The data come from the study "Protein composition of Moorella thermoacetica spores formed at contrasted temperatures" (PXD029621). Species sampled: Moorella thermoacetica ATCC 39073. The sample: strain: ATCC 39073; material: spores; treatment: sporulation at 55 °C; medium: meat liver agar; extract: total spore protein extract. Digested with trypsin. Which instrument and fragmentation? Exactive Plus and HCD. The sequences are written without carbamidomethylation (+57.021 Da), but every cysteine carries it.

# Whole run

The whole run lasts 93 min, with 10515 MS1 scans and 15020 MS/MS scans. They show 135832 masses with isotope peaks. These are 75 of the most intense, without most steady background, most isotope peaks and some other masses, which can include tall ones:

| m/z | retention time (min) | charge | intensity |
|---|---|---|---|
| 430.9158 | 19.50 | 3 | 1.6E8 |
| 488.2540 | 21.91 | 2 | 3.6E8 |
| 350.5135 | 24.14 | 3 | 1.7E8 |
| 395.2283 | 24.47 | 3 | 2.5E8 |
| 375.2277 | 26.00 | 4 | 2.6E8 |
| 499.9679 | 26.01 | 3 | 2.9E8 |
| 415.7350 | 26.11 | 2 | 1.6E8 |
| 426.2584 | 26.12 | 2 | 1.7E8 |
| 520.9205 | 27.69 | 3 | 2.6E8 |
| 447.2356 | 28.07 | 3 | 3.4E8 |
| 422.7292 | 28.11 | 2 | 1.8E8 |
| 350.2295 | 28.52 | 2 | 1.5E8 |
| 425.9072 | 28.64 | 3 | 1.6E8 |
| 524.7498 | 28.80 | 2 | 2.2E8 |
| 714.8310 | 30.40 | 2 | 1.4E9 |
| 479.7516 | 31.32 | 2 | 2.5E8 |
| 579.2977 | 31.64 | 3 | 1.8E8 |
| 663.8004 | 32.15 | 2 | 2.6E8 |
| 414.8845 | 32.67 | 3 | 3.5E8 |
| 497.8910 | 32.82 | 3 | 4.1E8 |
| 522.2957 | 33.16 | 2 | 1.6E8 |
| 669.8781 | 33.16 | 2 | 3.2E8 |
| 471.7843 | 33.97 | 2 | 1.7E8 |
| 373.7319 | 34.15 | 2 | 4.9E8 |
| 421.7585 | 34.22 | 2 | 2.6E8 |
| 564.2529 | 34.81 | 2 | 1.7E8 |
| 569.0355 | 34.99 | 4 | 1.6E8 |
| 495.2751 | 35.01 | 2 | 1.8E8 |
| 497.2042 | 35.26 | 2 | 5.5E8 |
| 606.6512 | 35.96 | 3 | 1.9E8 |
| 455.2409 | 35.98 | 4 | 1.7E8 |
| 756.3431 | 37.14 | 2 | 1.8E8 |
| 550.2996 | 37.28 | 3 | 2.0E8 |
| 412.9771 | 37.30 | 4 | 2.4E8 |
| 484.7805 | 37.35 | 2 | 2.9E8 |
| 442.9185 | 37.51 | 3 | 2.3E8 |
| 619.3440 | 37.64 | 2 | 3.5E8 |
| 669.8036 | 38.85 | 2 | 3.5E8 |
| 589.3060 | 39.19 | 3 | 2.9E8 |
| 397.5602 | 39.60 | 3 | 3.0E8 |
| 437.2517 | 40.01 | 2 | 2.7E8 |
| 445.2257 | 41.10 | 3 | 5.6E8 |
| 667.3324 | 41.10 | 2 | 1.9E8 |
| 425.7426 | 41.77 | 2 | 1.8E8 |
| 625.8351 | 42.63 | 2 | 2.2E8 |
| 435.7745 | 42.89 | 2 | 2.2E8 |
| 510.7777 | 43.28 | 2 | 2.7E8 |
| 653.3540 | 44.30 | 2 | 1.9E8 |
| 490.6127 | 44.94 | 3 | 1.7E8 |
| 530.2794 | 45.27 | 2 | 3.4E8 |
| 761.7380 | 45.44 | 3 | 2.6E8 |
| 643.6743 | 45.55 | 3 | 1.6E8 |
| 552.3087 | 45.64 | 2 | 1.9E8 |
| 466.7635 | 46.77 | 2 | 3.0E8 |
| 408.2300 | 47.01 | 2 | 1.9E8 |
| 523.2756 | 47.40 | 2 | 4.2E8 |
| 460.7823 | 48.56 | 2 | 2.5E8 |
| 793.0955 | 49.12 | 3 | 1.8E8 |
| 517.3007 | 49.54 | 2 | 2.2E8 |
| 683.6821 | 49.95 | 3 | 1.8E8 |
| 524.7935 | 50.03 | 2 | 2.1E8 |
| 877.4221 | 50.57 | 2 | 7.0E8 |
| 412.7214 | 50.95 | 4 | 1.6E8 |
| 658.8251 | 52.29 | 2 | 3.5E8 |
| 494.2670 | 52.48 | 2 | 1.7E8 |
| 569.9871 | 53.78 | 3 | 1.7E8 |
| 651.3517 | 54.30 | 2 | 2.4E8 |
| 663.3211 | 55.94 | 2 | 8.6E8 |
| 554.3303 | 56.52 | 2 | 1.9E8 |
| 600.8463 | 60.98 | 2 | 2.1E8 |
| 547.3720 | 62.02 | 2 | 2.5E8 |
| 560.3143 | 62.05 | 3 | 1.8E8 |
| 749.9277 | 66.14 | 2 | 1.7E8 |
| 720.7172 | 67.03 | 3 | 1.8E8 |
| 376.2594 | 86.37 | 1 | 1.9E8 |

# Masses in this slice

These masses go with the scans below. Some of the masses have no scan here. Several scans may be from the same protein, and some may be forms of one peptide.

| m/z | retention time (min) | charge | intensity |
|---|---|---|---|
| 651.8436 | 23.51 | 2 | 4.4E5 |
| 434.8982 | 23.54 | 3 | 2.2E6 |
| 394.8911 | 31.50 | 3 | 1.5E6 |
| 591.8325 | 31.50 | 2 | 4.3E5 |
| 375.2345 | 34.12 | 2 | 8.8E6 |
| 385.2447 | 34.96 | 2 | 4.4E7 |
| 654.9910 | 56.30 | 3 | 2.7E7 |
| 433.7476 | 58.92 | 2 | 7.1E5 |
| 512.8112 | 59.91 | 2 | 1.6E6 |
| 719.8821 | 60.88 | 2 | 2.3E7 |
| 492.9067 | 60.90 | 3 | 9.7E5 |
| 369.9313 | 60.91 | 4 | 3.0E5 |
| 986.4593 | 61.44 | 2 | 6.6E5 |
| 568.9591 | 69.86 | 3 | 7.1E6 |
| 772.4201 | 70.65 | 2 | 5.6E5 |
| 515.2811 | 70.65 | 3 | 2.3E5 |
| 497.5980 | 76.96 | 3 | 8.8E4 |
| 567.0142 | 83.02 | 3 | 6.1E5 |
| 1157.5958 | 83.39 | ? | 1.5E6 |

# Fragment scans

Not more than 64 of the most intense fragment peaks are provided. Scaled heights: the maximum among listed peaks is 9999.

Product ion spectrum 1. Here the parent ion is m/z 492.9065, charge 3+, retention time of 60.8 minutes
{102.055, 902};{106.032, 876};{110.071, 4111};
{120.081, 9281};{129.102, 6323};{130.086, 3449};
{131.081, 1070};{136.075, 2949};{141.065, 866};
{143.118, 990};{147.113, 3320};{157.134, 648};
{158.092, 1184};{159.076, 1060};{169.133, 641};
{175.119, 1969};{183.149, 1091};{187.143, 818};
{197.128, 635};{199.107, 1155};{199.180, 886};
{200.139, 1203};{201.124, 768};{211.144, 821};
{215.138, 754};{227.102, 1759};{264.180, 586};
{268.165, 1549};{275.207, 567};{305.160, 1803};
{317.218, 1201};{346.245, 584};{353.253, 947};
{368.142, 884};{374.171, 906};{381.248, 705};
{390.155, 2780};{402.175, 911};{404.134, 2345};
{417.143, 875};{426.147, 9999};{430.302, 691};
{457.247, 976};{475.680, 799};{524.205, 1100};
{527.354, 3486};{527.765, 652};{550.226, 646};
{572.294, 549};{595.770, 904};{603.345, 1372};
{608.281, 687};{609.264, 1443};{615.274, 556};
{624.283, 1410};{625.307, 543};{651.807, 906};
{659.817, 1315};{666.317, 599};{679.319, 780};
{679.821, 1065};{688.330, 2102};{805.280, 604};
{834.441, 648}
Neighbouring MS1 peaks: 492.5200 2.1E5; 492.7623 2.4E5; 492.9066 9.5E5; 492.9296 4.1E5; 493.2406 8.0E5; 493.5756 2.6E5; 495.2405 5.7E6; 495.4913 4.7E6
Leading candidate: TGTYFQDVPLGLK and a calcium ion in place of two protons (+37.947 Da), position not fixed by the fragments (probable, 90%)
From: Heterodisulfide reductase, C subunit (Moth_1196, Q2RJ79)
Peak identities: imm F = 120.081, y1-H2O = 129.102, y5 = 527.354, y1-NH3 = 130.086, y1 = 147.113, imm Y = 136.075, y12++ = 688.330, internal PLG = 268.165, y11++ = 659.817, y3 = 317.218, a2 = 131.081, y12-NH3++ = 679.821, b2 = 159.076, b2-H2O = 141.065, y12-H2O++ = 679.319, internal PLGL = 381.248, y4 = 430.302, y9++ = 527.765, y5++ = 264.180

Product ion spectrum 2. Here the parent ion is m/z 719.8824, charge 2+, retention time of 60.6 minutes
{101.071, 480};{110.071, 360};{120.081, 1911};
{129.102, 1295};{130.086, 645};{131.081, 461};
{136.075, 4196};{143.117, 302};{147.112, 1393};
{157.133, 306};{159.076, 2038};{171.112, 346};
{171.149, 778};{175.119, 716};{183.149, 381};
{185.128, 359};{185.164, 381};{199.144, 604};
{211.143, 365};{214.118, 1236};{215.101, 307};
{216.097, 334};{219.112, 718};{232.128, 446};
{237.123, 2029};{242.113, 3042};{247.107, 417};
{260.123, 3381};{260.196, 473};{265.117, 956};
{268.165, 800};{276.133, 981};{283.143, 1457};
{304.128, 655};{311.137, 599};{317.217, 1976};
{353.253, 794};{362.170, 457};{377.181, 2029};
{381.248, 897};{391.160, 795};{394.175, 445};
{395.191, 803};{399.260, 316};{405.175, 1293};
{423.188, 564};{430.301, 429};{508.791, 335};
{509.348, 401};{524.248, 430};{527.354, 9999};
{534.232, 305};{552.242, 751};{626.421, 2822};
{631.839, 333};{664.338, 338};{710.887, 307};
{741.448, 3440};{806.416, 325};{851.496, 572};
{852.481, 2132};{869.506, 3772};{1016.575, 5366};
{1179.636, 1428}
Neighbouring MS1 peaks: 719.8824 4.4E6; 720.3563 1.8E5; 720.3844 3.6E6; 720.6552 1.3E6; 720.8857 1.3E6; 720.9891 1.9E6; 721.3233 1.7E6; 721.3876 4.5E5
Relative to scan 1, the neutral mass is about 37.95 Da lighter. Shared peaks include scan 1's b2, y1, y3, y4 and y5. Shifted by that mass, divided by the ion's charge: scan 1's y9++ to 508.791.
Leading candidate: TGTYFQDVPLGLK (confident, 99%)
From: Heterodisulfide reductase, C subunit (Moth_1196, Q2RJ79)
Peak identities: y5 = 527.354, y9 = 1016.575, imm Y = 136.075, y8 = 869.506, y7 = 741.448, b3 = 260.123, b3-H2O = 242.113, y6 = 626.421, y8-NH3 = 852.481, b2 = 159.076, internal TY-CO = 237.123, y3 = 317.217, imm F = 120.081, internal YF-CO = 283.143, y10 = 1179.636, y1 = 147.112, y1-H2O = 129.102, b4-H2O = 405.175, internal FQ = 276.133, internal TY = 265.117, internal PLGL = 381.248, a4 = 395.191, internal PLG = 268.165, internal FQD = 391.160, b5-H2O = 552.242, y1-NH3 = 130.086, internal YF = 311.137, y8-H2O = 851.496, b4 = 423.188, imm Q = 101.071, y2 = 260.196, a2 = 131.081, a3 = 232.128, y4 = 430.301, internal TY-H2O = 247.107, internal PL-CO = 183.149, internal PL = 211.143, internal LG = 171.112, y9++ = 508.791, y11-H2O++ = 631.839, internal DV = 215.101, internal LG-CO = 143.117

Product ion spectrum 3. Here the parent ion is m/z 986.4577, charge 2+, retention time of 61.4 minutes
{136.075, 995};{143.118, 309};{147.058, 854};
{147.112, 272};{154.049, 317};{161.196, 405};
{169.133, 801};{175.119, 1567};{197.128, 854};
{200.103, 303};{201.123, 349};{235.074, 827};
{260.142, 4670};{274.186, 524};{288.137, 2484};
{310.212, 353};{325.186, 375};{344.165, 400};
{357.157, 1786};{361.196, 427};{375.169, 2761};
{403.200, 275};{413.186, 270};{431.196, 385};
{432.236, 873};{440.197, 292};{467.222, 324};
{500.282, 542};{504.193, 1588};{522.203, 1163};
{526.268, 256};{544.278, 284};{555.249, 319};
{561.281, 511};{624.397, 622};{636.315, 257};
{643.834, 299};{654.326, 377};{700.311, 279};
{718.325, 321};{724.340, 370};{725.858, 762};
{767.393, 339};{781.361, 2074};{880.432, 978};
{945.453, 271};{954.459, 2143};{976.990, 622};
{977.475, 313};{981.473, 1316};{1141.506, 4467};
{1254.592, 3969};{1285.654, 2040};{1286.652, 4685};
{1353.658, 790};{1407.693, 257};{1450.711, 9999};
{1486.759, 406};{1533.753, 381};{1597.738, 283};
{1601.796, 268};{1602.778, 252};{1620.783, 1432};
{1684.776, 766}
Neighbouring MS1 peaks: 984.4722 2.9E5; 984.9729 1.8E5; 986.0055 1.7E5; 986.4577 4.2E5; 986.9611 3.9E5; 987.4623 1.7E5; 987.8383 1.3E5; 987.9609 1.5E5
Leading candidate: no reliable match

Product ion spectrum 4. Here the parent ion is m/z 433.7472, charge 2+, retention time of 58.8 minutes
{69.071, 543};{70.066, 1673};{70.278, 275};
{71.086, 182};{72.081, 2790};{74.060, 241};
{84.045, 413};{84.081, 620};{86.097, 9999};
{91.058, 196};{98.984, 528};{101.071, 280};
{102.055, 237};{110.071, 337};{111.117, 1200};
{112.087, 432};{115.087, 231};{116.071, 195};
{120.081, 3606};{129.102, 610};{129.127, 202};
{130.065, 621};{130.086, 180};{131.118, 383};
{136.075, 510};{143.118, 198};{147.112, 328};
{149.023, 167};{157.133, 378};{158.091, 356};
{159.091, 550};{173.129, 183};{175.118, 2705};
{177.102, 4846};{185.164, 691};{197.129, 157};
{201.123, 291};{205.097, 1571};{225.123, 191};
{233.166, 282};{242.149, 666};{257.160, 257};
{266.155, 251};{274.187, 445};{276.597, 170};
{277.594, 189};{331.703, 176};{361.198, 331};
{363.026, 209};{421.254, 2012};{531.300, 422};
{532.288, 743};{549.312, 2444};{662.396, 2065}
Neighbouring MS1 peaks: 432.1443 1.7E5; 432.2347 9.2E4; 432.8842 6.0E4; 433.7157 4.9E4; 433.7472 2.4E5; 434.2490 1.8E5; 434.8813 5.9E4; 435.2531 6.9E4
Leading candidate: GFLQFVR (confident, 99%)
From: Uncharacterized protein (Moth_0641, Q2RKS0)
Peak identities: imm L/I = 86.097, a2 = 177.102, imm F = 120.081, imm V = 72.081, y1 = 175.118, y4 = 549.312, y5 = 662.396, y3 = 421.254, b2 = 205.097, y4-NH3 = 532.288, internal LQ = 242.149, y2 = 274.187, imm R-NH3 = 112.087, y4-H2O = 531.300, imm Q-NH3 = 84.045, y1-NH3 = 158.091, imm Q = 101.071, y2-NH3 = 257.160, y5++ = 331.703

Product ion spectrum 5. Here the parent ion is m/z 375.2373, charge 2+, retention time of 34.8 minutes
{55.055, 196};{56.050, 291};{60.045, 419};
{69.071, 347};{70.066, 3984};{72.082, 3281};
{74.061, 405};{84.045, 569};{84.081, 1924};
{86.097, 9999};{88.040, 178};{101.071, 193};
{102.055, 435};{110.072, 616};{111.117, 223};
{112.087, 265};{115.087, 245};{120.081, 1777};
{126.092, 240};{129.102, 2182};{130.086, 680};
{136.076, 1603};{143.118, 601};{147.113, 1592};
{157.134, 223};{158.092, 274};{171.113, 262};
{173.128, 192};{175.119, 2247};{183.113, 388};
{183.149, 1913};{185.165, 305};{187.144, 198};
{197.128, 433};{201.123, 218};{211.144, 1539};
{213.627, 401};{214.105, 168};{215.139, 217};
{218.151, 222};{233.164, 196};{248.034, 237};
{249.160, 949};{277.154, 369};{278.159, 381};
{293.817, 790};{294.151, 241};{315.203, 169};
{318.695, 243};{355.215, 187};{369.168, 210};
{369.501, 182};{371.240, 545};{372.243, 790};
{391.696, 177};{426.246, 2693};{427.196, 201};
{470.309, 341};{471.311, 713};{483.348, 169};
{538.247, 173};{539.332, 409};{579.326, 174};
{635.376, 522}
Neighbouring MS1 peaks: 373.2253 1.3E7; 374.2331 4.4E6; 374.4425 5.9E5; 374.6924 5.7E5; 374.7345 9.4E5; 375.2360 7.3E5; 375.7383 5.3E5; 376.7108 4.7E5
Leading candidate: LPLPGPR (probable, 95%)
From: Cobalamin (Vitamin B12) biosynthesis CbiG protein (Moth_1093, Q2RJI2)
Peak identities: imm L/I = 86.097, imm P = 70.066, y4 = 426.246, y1 = 175.119, a2 = 183.149, b2 = 211.144, y5 = 539.332, y4++ = 213.627, y1-NH3 = 158.092, imm R-NH3 = 112.087, y6++ = 318.695

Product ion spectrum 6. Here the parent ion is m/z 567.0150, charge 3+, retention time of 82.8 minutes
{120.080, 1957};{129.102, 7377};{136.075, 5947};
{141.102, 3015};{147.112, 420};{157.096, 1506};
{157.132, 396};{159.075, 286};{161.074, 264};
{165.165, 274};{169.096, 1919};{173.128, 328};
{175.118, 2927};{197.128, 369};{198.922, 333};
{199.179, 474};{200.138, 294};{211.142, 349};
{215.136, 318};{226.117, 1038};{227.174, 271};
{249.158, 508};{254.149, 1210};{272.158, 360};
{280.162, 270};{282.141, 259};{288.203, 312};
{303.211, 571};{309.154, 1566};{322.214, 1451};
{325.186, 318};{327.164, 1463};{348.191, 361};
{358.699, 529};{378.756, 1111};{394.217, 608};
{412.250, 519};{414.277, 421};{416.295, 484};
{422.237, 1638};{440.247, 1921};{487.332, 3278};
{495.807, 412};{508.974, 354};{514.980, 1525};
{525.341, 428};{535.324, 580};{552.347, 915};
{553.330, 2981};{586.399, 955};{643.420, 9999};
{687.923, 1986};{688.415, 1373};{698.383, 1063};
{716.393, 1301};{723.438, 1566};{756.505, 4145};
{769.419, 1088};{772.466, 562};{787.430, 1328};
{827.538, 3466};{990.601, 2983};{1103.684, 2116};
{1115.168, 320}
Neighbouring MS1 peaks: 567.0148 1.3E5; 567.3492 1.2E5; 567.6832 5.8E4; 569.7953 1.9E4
Leading candidate: GVPAGTILYALGVALKR (confident, 99%)
From: Cobalamin (Vitamin B12) biosynthesis CbiG protein (Moth_1093, Q2RJI2)
Peak identities: y6 = 643.420, a2 = 129.102, imm Y = 136.075, y7 = 756.505, y8 = 827.538, y4 = 487.332, internal PA-CO = 141.102, y9 = 990.601, internal PAGTIL = 553.330, y1 = 175.118, y10 = 1103.684, y13++ = 687.923, internal PAGTI = 440.247, internal PA = 169.096, y14++ = 723.438, y15+++ = 514.980, b2 = 157.096, internal PAGT = 327.164, y6++ = 322.214, b3 = 254.149, y7++ = 378.756, internal PAG = 226.117, y5 = 586.399, y10++ = 552.347, y2 = 303.211, y3 = 416.295, internal IL-CO = 199.179, y8++ = 414.277, y9++ = 495.807, internal VP = 197.128, internal LYA = 348.191, internal GTI = 272.158, b4 = 325.186, internal TI = 215.136, y3-NH3++ = 200.138, internal GT = 159.075, internal IL = 227.174

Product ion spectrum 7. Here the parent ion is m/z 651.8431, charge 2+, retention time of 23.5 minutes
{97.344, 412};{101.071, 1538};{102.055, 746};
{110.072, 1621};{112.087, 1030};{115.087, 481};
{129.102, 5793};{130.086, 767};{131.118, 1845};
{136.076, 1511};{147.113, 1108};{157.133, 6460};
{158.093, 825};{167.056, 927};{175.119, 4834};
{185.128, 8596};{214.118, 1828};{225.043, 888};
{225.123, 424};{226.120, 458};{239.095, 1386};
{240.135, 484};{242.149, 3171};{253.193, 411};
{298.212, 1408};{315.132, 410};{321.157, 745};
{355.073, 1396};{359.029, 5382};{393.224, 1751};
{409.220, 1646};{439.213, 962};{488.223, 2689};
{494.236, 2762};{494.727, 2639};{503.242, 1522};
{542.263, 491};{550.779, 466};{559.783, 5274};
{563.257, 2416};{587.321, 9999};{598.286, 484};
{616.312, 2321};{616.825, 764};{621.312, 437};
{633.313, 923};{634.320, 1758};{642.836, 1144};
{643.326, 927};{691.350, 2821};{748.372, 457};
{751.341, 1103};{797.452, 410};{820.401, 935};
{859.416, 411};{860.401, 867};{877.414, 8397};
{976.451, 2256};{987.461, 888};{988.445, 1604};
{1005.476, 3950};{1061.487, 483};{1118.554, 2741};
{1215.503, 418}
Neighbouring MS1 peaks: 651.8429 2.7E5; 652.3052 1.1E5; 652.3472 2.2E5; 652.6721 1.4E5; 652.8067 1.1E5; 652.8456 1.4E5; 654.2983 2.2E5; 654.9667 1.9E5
Leading candidate: ALLQGEKGW(+15.99)RE (likely, 70%) / something else (unlikely, 30%)
From: Heterodisulfide reductase, C subunit (Moth_1196, Q2RJ79), if the peptide is right
Peak identities: b2 = 185.128, y7 = 877.414, a2 = 157.133, y9++ = 559.783, y8 = 1005.476, internal LQ = 242.149, y5 = 691.350, y8-H2O++ = 494.236, y9 = 1118.554, y3-H2O = 488.223, y8-NH3++ = 494.727, y4 = 563.257, y8-NH3 = 988.445, imm Q = 101.071, y8++ = 503.242, b3 = 298.212, prec-H2O++ = 642.836, imm R-NH3 = 112.087, y7++ = 439.213, y6 = 820.401, prec-NH3++ = 643.326, y8-H2O = 987.461, imm E = 102.055, y9-H2O++ = 550.779, y7-H2O = 859.416, b8 = 797.452, internal QGE = 315.132

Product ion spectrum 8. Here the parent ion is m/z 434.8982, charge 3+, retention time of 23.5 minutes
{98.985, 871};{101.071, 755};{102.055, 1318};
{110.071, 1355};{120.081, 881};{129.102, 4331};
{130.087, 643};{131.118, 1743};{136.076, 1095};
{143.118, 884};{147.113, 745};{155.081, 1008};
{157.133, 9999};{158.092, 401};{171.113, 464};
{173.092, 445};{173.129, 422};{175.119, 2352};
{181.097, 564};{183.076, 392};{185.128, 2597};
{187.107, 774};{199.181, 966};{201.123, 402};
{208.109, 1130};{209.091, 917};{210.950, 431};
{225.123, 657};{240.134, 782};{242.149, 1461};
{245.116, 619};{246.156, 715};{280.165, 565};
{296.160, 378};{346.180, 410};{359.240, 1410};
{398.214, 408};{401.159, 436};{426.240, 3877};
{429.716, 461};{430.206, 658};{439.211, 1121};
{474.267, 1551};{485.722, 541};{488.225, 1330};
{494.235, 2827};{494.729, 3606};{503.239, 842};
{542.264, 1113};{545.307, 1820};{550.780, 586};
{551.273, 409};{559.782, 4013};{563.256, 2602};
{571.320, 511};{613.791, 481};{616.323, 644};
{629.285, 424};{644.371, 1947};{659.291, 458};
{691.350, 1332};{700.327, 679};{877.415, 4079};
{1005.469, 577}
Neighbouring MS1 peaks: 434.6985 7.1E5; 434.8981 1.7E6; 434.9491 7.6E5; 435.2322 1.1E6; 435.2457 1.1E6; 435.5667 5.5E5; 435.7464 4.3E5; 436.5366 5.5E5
Leading candidate: ALLQGEKGW(+15.99)RE (likely, 70%) / something else (unlikely, 30%)
From: Heterodisulfide reductase, C subunit (Moth_1196, Q2RJ79), if the peptide is right
Peak identities: a2 = 157.133, y7 = 877.415, y9++ = 559.782, y8-NH3++ = 494.729, y8-H2O++ = 494.235, y4 = 563.256, b2 = 185.128, internal LQ = 242.149, y5 = 691.350, y3-H2O = 488.225, imm E = 102.055, y7++ = 439.211, y8++ = 503.239, imm Q = 101.071, y7-H2O++ = 430.206, y10++ = 616.323, y9-H2O++ = 550.780, y8 = 1005.469, y5++ = 346.180, y9-NH3++ = 551.273

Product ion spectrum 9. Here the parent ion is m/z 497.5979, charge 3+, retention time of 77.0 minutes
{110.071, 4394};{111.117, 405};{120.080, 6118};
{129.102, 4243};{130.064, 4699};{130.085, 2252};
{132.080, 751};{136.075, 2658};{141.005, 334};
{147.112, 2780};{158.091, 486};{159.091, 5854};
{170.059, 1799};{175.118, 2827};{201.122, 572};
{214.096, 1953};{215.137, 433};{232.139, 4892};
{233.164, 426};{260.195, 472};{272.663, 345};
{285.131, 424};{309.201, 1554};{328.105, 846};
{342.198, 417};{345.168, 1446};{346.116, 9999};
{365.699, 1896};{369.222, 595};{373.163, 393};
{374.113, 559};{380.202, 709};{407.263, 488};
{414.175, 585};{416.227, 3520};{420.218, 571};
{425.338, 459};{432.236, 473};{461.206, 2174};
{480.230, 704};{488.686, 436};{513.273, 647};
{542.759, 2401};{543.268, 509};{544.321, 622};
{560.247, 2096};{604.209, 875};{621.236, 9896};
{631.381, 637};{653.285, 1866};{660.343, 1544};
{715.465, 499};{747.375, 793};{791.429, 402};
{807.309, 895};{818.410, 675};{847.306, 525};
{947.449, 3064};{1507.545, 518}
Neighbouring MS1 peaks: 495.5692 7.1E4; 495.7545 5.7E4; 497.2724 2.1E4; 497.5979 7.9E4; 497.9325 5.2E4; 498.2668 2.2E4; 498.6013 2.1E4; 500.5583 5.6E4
Leading candidate: not identified

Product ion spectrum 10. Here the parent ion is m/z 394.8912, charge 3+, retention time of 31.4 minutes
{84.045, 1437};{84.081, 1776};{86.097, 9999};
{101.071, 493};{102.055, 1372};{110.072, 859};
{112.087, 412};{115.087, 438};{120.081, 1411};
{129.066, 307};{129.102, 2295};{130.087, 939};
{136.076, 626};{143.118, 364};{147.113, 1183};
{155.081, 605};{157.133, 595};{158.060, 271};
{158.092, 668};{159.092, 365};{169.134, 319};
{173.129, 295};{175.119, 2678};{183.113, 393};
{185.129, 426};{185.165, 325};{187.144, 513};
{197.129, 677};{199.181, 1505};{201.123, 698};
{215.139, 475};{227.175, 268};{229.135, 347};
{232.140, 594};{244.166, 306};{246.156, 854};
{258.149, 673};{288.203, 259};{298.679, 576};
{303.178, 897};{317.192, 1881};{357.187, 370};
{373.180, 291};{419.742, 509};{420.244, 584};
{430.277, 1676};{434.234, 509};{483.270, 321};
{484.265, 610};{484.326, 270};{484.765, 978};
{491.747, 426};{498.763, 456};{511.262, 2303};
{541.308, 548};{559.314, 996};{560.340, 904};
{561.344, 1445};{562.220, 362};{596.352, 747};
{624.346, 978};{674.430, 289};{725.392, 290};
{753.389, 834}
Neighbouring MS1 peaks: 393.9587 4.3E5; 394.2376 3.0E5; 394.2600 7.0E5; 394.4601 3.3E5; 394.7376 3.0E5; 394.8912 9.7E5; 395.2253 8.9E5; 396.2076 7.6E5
Leading candidate: AREPGLELAAR (confident, 99%)
From: Cobalamin (Vitamin B12) biosynthesis CbiG protein (Moth_1093, Q2RJI2)
Peak identities: imm L/I = 86.097, y1 = 175.119, b5 = 511.262, y3 = 317.192, y4 = 430.277, imm E-H2O = 84.045, imm E = 102.055, y5 = 559.314, b6 = 624.346, y2 = 246.156, b7 = 753.389, a6 = 596.352, y1-NH3 = 158.092, internal PG = 155.081, internal LA-CO = 157.133, y5-H2O = 541.308, internal LA = 185.129, imm R-NH3 = 112.087, b3 = 357.187, a5 = 483.270, a7 = 725.392

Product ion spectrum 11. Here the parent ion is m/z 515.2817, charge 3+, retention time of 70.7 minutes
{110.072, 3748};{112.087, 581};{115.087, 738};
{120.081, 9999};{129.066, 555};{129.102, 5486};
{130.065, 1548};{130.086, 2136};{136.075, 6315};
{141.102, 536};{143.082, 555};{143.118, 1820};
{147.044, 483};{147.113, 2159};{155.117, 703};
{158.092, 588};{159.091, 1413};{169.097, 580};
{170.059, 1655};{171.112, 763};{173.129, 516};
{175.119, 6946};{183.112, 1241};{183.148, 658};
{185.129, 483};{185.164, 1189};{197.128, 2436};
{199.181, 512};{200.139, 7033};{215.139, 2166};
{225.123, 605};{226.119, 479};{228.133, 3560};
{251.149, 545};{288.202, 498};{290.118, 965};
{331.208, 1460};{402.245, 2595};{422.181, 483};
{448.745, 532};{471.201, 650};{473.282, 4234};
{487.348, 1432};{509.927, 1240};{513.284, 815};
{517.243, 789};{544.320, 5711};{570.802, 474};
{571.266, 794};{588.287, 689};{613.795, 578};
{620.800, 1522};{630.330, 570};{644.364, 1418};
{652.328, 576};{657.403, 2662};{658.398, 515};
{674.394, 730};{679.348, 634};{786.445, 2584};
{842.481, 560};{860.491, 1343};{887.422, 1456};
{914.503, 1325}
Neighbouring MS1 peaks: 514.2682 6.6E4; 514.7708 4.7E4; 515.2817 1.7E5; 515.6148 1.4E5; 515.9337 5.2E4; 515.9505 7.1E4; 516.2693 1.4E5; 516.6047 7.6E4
Leading candidate: NIAAM(+15.99)LQELAAAGVR (confident, 99%)
From: DsrE-like protein (Moth_0433, Q2RLC5)
Peak identities: a2 = 200.139, y1 = 175.119, y6 = 544.320, y5 = 473.282, b2 = 228.133, y7 = 657.403, y4 = 402.245, y8 = 786.445, y3 = 331.208, b8 = 887.422, y9 = 914.503, internal AAM(+15.99) = 290.118, b5 = 517.243, y1-NH3 = 158.092, imm R-NH3 = 112.087, b6 = 630.330, y9-H2O++ = 448.745

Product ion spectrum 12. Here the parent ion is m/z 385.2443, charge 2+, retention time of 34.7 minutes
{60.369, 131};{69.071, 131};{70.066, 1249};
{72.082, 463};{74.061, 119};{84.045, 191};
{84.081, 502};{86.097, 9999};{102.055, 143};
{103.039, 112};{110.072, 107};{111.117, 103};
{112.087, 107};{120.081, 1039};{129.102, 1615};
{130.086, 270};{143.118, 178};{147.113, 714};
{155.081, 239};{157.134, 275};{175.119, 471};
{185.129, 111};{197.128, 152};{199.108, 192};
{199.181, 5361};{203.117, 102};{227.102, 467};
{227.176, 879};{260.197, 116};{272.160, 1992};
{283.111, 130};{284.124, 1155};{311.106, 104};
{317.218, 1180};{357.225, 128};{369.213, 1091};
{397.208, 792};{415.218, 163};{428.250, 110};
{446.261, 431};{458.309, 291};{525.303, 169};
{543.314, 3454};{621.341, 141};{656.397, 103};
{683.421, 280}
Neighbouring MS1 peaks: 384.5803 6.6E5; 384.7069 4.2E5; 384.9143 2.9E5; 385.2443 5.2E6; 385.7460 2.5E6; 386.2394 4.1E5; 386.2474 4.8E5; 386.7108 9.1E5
Leading candidate: LLPEGIK (likely, 70%) / IIPEGIK (unlikely, 30%)
The sequence fits with Ile and with Leu.
From: Heterodisulfide reductase, C subunit (Moth_1196, Q2RJ79)
Peak identities (top candidate): imm L/I = 86.097, a2 = 199.181, y5 = 543.314, y5++ = 272.160, y1-H2O = 129.102, imm P = 70.066, y3 = 317.218, internal PEG = 284.124, b2 = 227.176, internal LPEG = 397.208, y1 = 147.113, imm K-NH3 = 84.081, internal PE = 227.102, y4 = 446.261, y1-NH3 = 130.086, internal PE-CO = 199.108, imm E-H2O = 84.045, y5-H2O = 525.303, imm E = 102.055, y2 = 260.197, y4-H2O = 428.250, y6 = 656.397

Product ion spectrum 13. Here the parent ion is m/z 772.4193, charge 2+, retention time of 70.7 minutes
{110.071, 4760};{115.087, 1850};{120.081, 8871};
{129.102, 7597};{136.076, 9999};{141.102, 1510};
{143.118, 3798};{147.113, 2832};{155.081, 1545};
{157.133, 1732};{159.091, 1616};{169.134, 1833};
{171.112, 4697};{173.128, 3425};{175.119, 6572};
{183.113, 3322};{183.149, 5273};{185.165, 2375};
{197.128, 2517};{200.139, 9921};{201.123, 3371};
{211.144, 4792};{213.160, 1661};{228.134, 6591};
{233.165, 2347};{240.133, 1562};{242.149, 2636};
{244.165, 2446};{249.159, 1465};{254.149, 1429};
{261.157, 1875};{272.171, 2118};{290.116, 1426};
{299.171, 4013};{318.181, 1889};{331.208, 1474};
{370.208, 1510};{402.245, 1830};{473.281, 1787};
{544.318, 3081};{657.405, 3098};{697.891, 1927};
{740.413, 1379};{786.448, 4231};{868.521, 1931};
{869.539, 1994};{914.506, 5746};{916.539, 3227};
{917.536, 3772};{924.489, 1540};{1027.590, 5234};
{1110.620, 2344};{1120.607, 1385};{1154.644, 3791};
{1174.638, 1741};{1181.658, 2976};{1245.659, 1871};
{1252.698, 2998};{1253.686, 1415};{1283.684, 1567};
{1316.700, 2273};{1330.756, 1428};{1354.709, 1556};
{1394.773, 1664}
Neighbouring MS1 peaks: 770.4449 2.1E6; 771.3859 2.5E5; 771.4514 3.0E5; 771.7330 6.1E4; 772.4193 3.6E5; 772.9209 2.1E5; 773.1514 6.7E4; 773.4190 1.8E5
The same neutral mass as scan 11, at another charge and at about the same time. Recurring here: scan 11's y1, y3, y4, y5, y6, y7, y8 and y9.
Leading candidate: NIAAM(+15.99)LQELAAAGVR (confident, 99%)
From: DsrE-like protein (Moth_0433, Q2RLC5)
Peak identities: a2 = 200.139, b2 = 228.134, y1 = 175.119, y9 = 914.506, y10 = 1027.590, y8 = 786.448, b3 = 299.171, y7 = 657.405, y6 = 544.318, y13-CH4SO = 1252.698, y12-CH4SO = 1181.658, y11-CH4SO = 1110.620, y13 = 1316.700, y12 = 1245.659, y4 = 402.245, y5 = 473.281, b4 = 370.208, y3 = 331.208, internal AAM(+15.99) = 290.116, prec-CH4SO++ = 740.413

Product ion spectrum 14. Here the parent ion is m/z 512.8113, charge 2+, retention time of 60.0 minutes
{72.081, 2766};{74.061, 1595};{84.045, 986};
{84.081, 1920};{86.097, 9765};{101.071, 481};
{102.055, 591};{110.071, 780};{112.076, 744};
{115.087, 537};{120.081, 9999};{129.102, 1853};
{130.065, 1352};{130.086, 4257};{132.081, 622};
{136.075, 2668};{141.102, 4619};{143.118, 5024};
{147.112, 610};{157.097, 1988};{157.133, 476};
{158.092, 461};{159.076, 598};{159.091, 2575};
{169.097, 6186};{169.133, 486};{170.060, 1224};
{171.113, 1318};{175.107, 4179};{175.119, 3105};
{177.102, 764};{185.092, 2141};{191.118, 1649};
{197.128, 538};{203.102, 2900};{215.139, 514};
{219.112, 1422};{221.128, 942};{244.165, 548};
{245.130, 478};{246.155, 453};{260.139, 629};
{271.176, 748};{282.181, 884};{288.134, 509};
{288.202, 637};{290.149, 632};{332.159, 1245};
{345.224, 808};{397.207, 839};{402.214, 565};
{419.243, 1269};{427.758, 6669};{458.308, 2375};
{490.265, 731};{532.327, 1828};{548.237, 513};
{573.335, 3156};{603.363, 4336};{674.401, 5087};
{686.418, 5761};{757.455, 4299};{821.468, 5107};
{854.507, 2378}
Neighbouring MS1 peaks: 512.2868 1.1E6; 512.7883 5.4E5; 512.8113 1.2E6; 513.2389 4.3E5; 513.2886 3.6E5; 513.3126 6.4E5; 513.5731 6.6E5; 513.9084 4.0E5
Leading candidate: GLPALDLVAR (confident, 99%)
From: Cobalamin (Vitamin B12) biosynthesis CbiG protein (Moth_1093, Q2RJI2)
Peak identities: imm L/I = 86.097, y8++ = 427.758, y6 = 686.418, a2 = 143.118, y7 = 757.455, y5 = 573.335, y1 = 175.119, imm V = 72.081, y8 = 854.507, y4 = 458.308, b2 = 171.113, y8-NH3++ = 419.243, internal LPA = 282.181, internal PALD = 397.207, y3 = 345.224, y1-NH3 = 158.092, y2 = 246.155
Likely also present: TTFAALMIR (2+, m/z 512.29): b2 = 203.102, y2 = 288.202, y4 = 532.327, y5 = 603.363, y6 = 674.401, y7 = 821.468

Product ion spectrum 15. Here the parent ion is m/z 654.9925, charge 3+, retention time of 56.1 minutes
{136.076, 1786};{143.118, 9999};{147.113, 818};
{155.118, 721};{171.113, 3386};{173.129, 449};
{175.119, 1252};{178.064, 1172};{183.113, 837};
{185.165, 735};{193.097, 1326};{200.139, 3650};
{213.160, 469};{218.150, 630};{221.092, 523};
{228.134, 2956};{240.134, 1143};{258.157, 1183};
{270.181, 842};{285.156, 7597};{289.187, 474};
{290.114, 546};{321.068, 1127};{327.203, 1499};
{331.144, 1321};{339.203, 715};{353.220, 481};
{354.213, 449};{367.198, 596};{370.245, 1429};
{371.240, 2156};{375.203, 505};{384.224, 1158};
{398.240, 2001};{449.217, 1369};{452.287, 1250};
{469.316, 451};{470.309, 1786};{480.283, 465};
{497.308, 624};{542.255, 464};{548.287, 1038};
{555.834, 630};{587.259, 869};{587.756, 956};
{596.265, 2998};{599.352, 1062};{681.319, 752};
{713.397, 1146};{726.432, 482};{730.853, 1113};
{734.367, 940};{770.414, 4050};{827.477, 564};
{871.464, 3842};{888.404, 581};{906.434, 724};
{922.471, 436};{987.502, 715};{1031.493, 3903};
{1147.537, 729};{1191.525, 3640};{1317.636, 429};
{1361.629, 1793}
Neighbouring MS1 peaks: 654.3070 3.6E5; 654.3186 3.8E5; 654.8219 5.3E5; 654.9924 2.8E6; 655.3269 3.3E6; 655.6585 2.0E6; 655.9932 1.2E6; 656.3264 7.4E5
Leading candidate: not identified

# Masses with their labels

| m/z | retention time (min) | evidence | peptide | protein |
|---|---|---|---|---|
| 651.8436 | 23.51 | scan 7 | ALLQGEKGW(+15.99)RE (uncertain) | Heterodisulfide reductase, C subunit (Q2RJ79), if the peptide is right |
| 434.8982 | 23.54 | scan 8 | ALLQGEKGW(+15.99)RE (uncertain) | Heterodisulfide reductase, C subunit (Q2RJ79), if the peptide is right |
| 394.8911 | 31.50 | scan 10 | AREPGLELAAR | Cobalamin (Vitamin B12) biosynthesis CbiG protein (Q2RJI2) |
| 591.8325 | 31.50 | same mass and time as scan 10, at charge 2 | AREPGLELAAR | Cobalamin (Vitamin B12) biosynthesis CbiG protein (Q2RJI2) |
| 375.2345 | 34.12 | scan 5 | LPLPGPR | Cobalamin (Vitamin B12) biosynthesis CbiG protein (Q2RJI2) |
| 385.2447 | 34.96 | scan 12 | LLPEGIK (I or L uncertain) | Heterodisulfide reductase, C subunit (Q2RJ79) |
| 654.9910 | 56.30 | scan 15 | no label | - |
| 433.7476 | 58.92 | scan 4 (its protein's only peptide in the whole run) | GFLQFVR | Uncharacterized protein (Q2RKS0) (rests on one peptide) |
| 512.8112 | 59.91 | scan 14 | GLPALDLVAR | Cobalamin (Vitamin B12) biosynthesis CbiG protein (Q2RJI2) |
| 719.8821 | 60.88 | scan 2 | TGTYFQDVPLGLK | Heterodisulfide reductase, C subunit (Q2RJ79) |
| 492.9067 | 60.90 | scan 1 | TGTYFQDVPLGLK and a calcium ion in place of two protons (+37.947 Da), position not fixed by the fragments | Heterodisulfide reductase, C subunit (Q2RJ79) |
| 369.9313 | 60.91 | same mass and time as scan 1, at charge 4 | TGTYFQDVPLGLK plus a calcium ion in place of two protons (+37.947 Da), site not determined | Heterodisulfide reductase, C subunit (Q2RJ79) |
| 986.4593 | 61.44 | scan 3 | no label | - |
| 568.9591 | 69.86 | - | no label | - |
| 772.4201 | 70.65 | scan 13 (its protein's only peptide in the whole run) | NIAAM(+15.99)LQELAAAGVR | DsrE-like protein (Q2RLC5) (rests on one peptide) |
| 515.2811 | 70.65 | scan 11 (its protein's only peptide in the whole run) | NIAAM(+15.99)LQELAAAGVR | DsrE-like protein (Q2RLC5) (rests on one peptide) |
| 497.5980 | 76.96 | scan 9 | no label | - |
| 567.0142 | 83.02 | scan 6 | GVPAGTILYALGVALKR | Cobalamin (Vitamin B12) biosynthesis CbiG protein (Q2RJI2) |
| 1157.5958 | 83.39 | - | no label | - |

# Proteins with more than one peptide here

- Scans 1, 2 and 12: 2 peptides of Heterodisulfide reductase, C subunit (Moth_1196, Q2RJ79). These scans cover residues 140-152 and 161-167 of its 184 residues. Scans 7 and 8 may belong here too.
- Scans 5, 6, 10 and 14: 4 peptides of Cobalamin (Vitamin B12) biosynthesis CbiG protein (Moth_1093, Q2RJI2). These scans cover residues 145-154, 223-229, 247-263 and 281-291 of its 365 residues.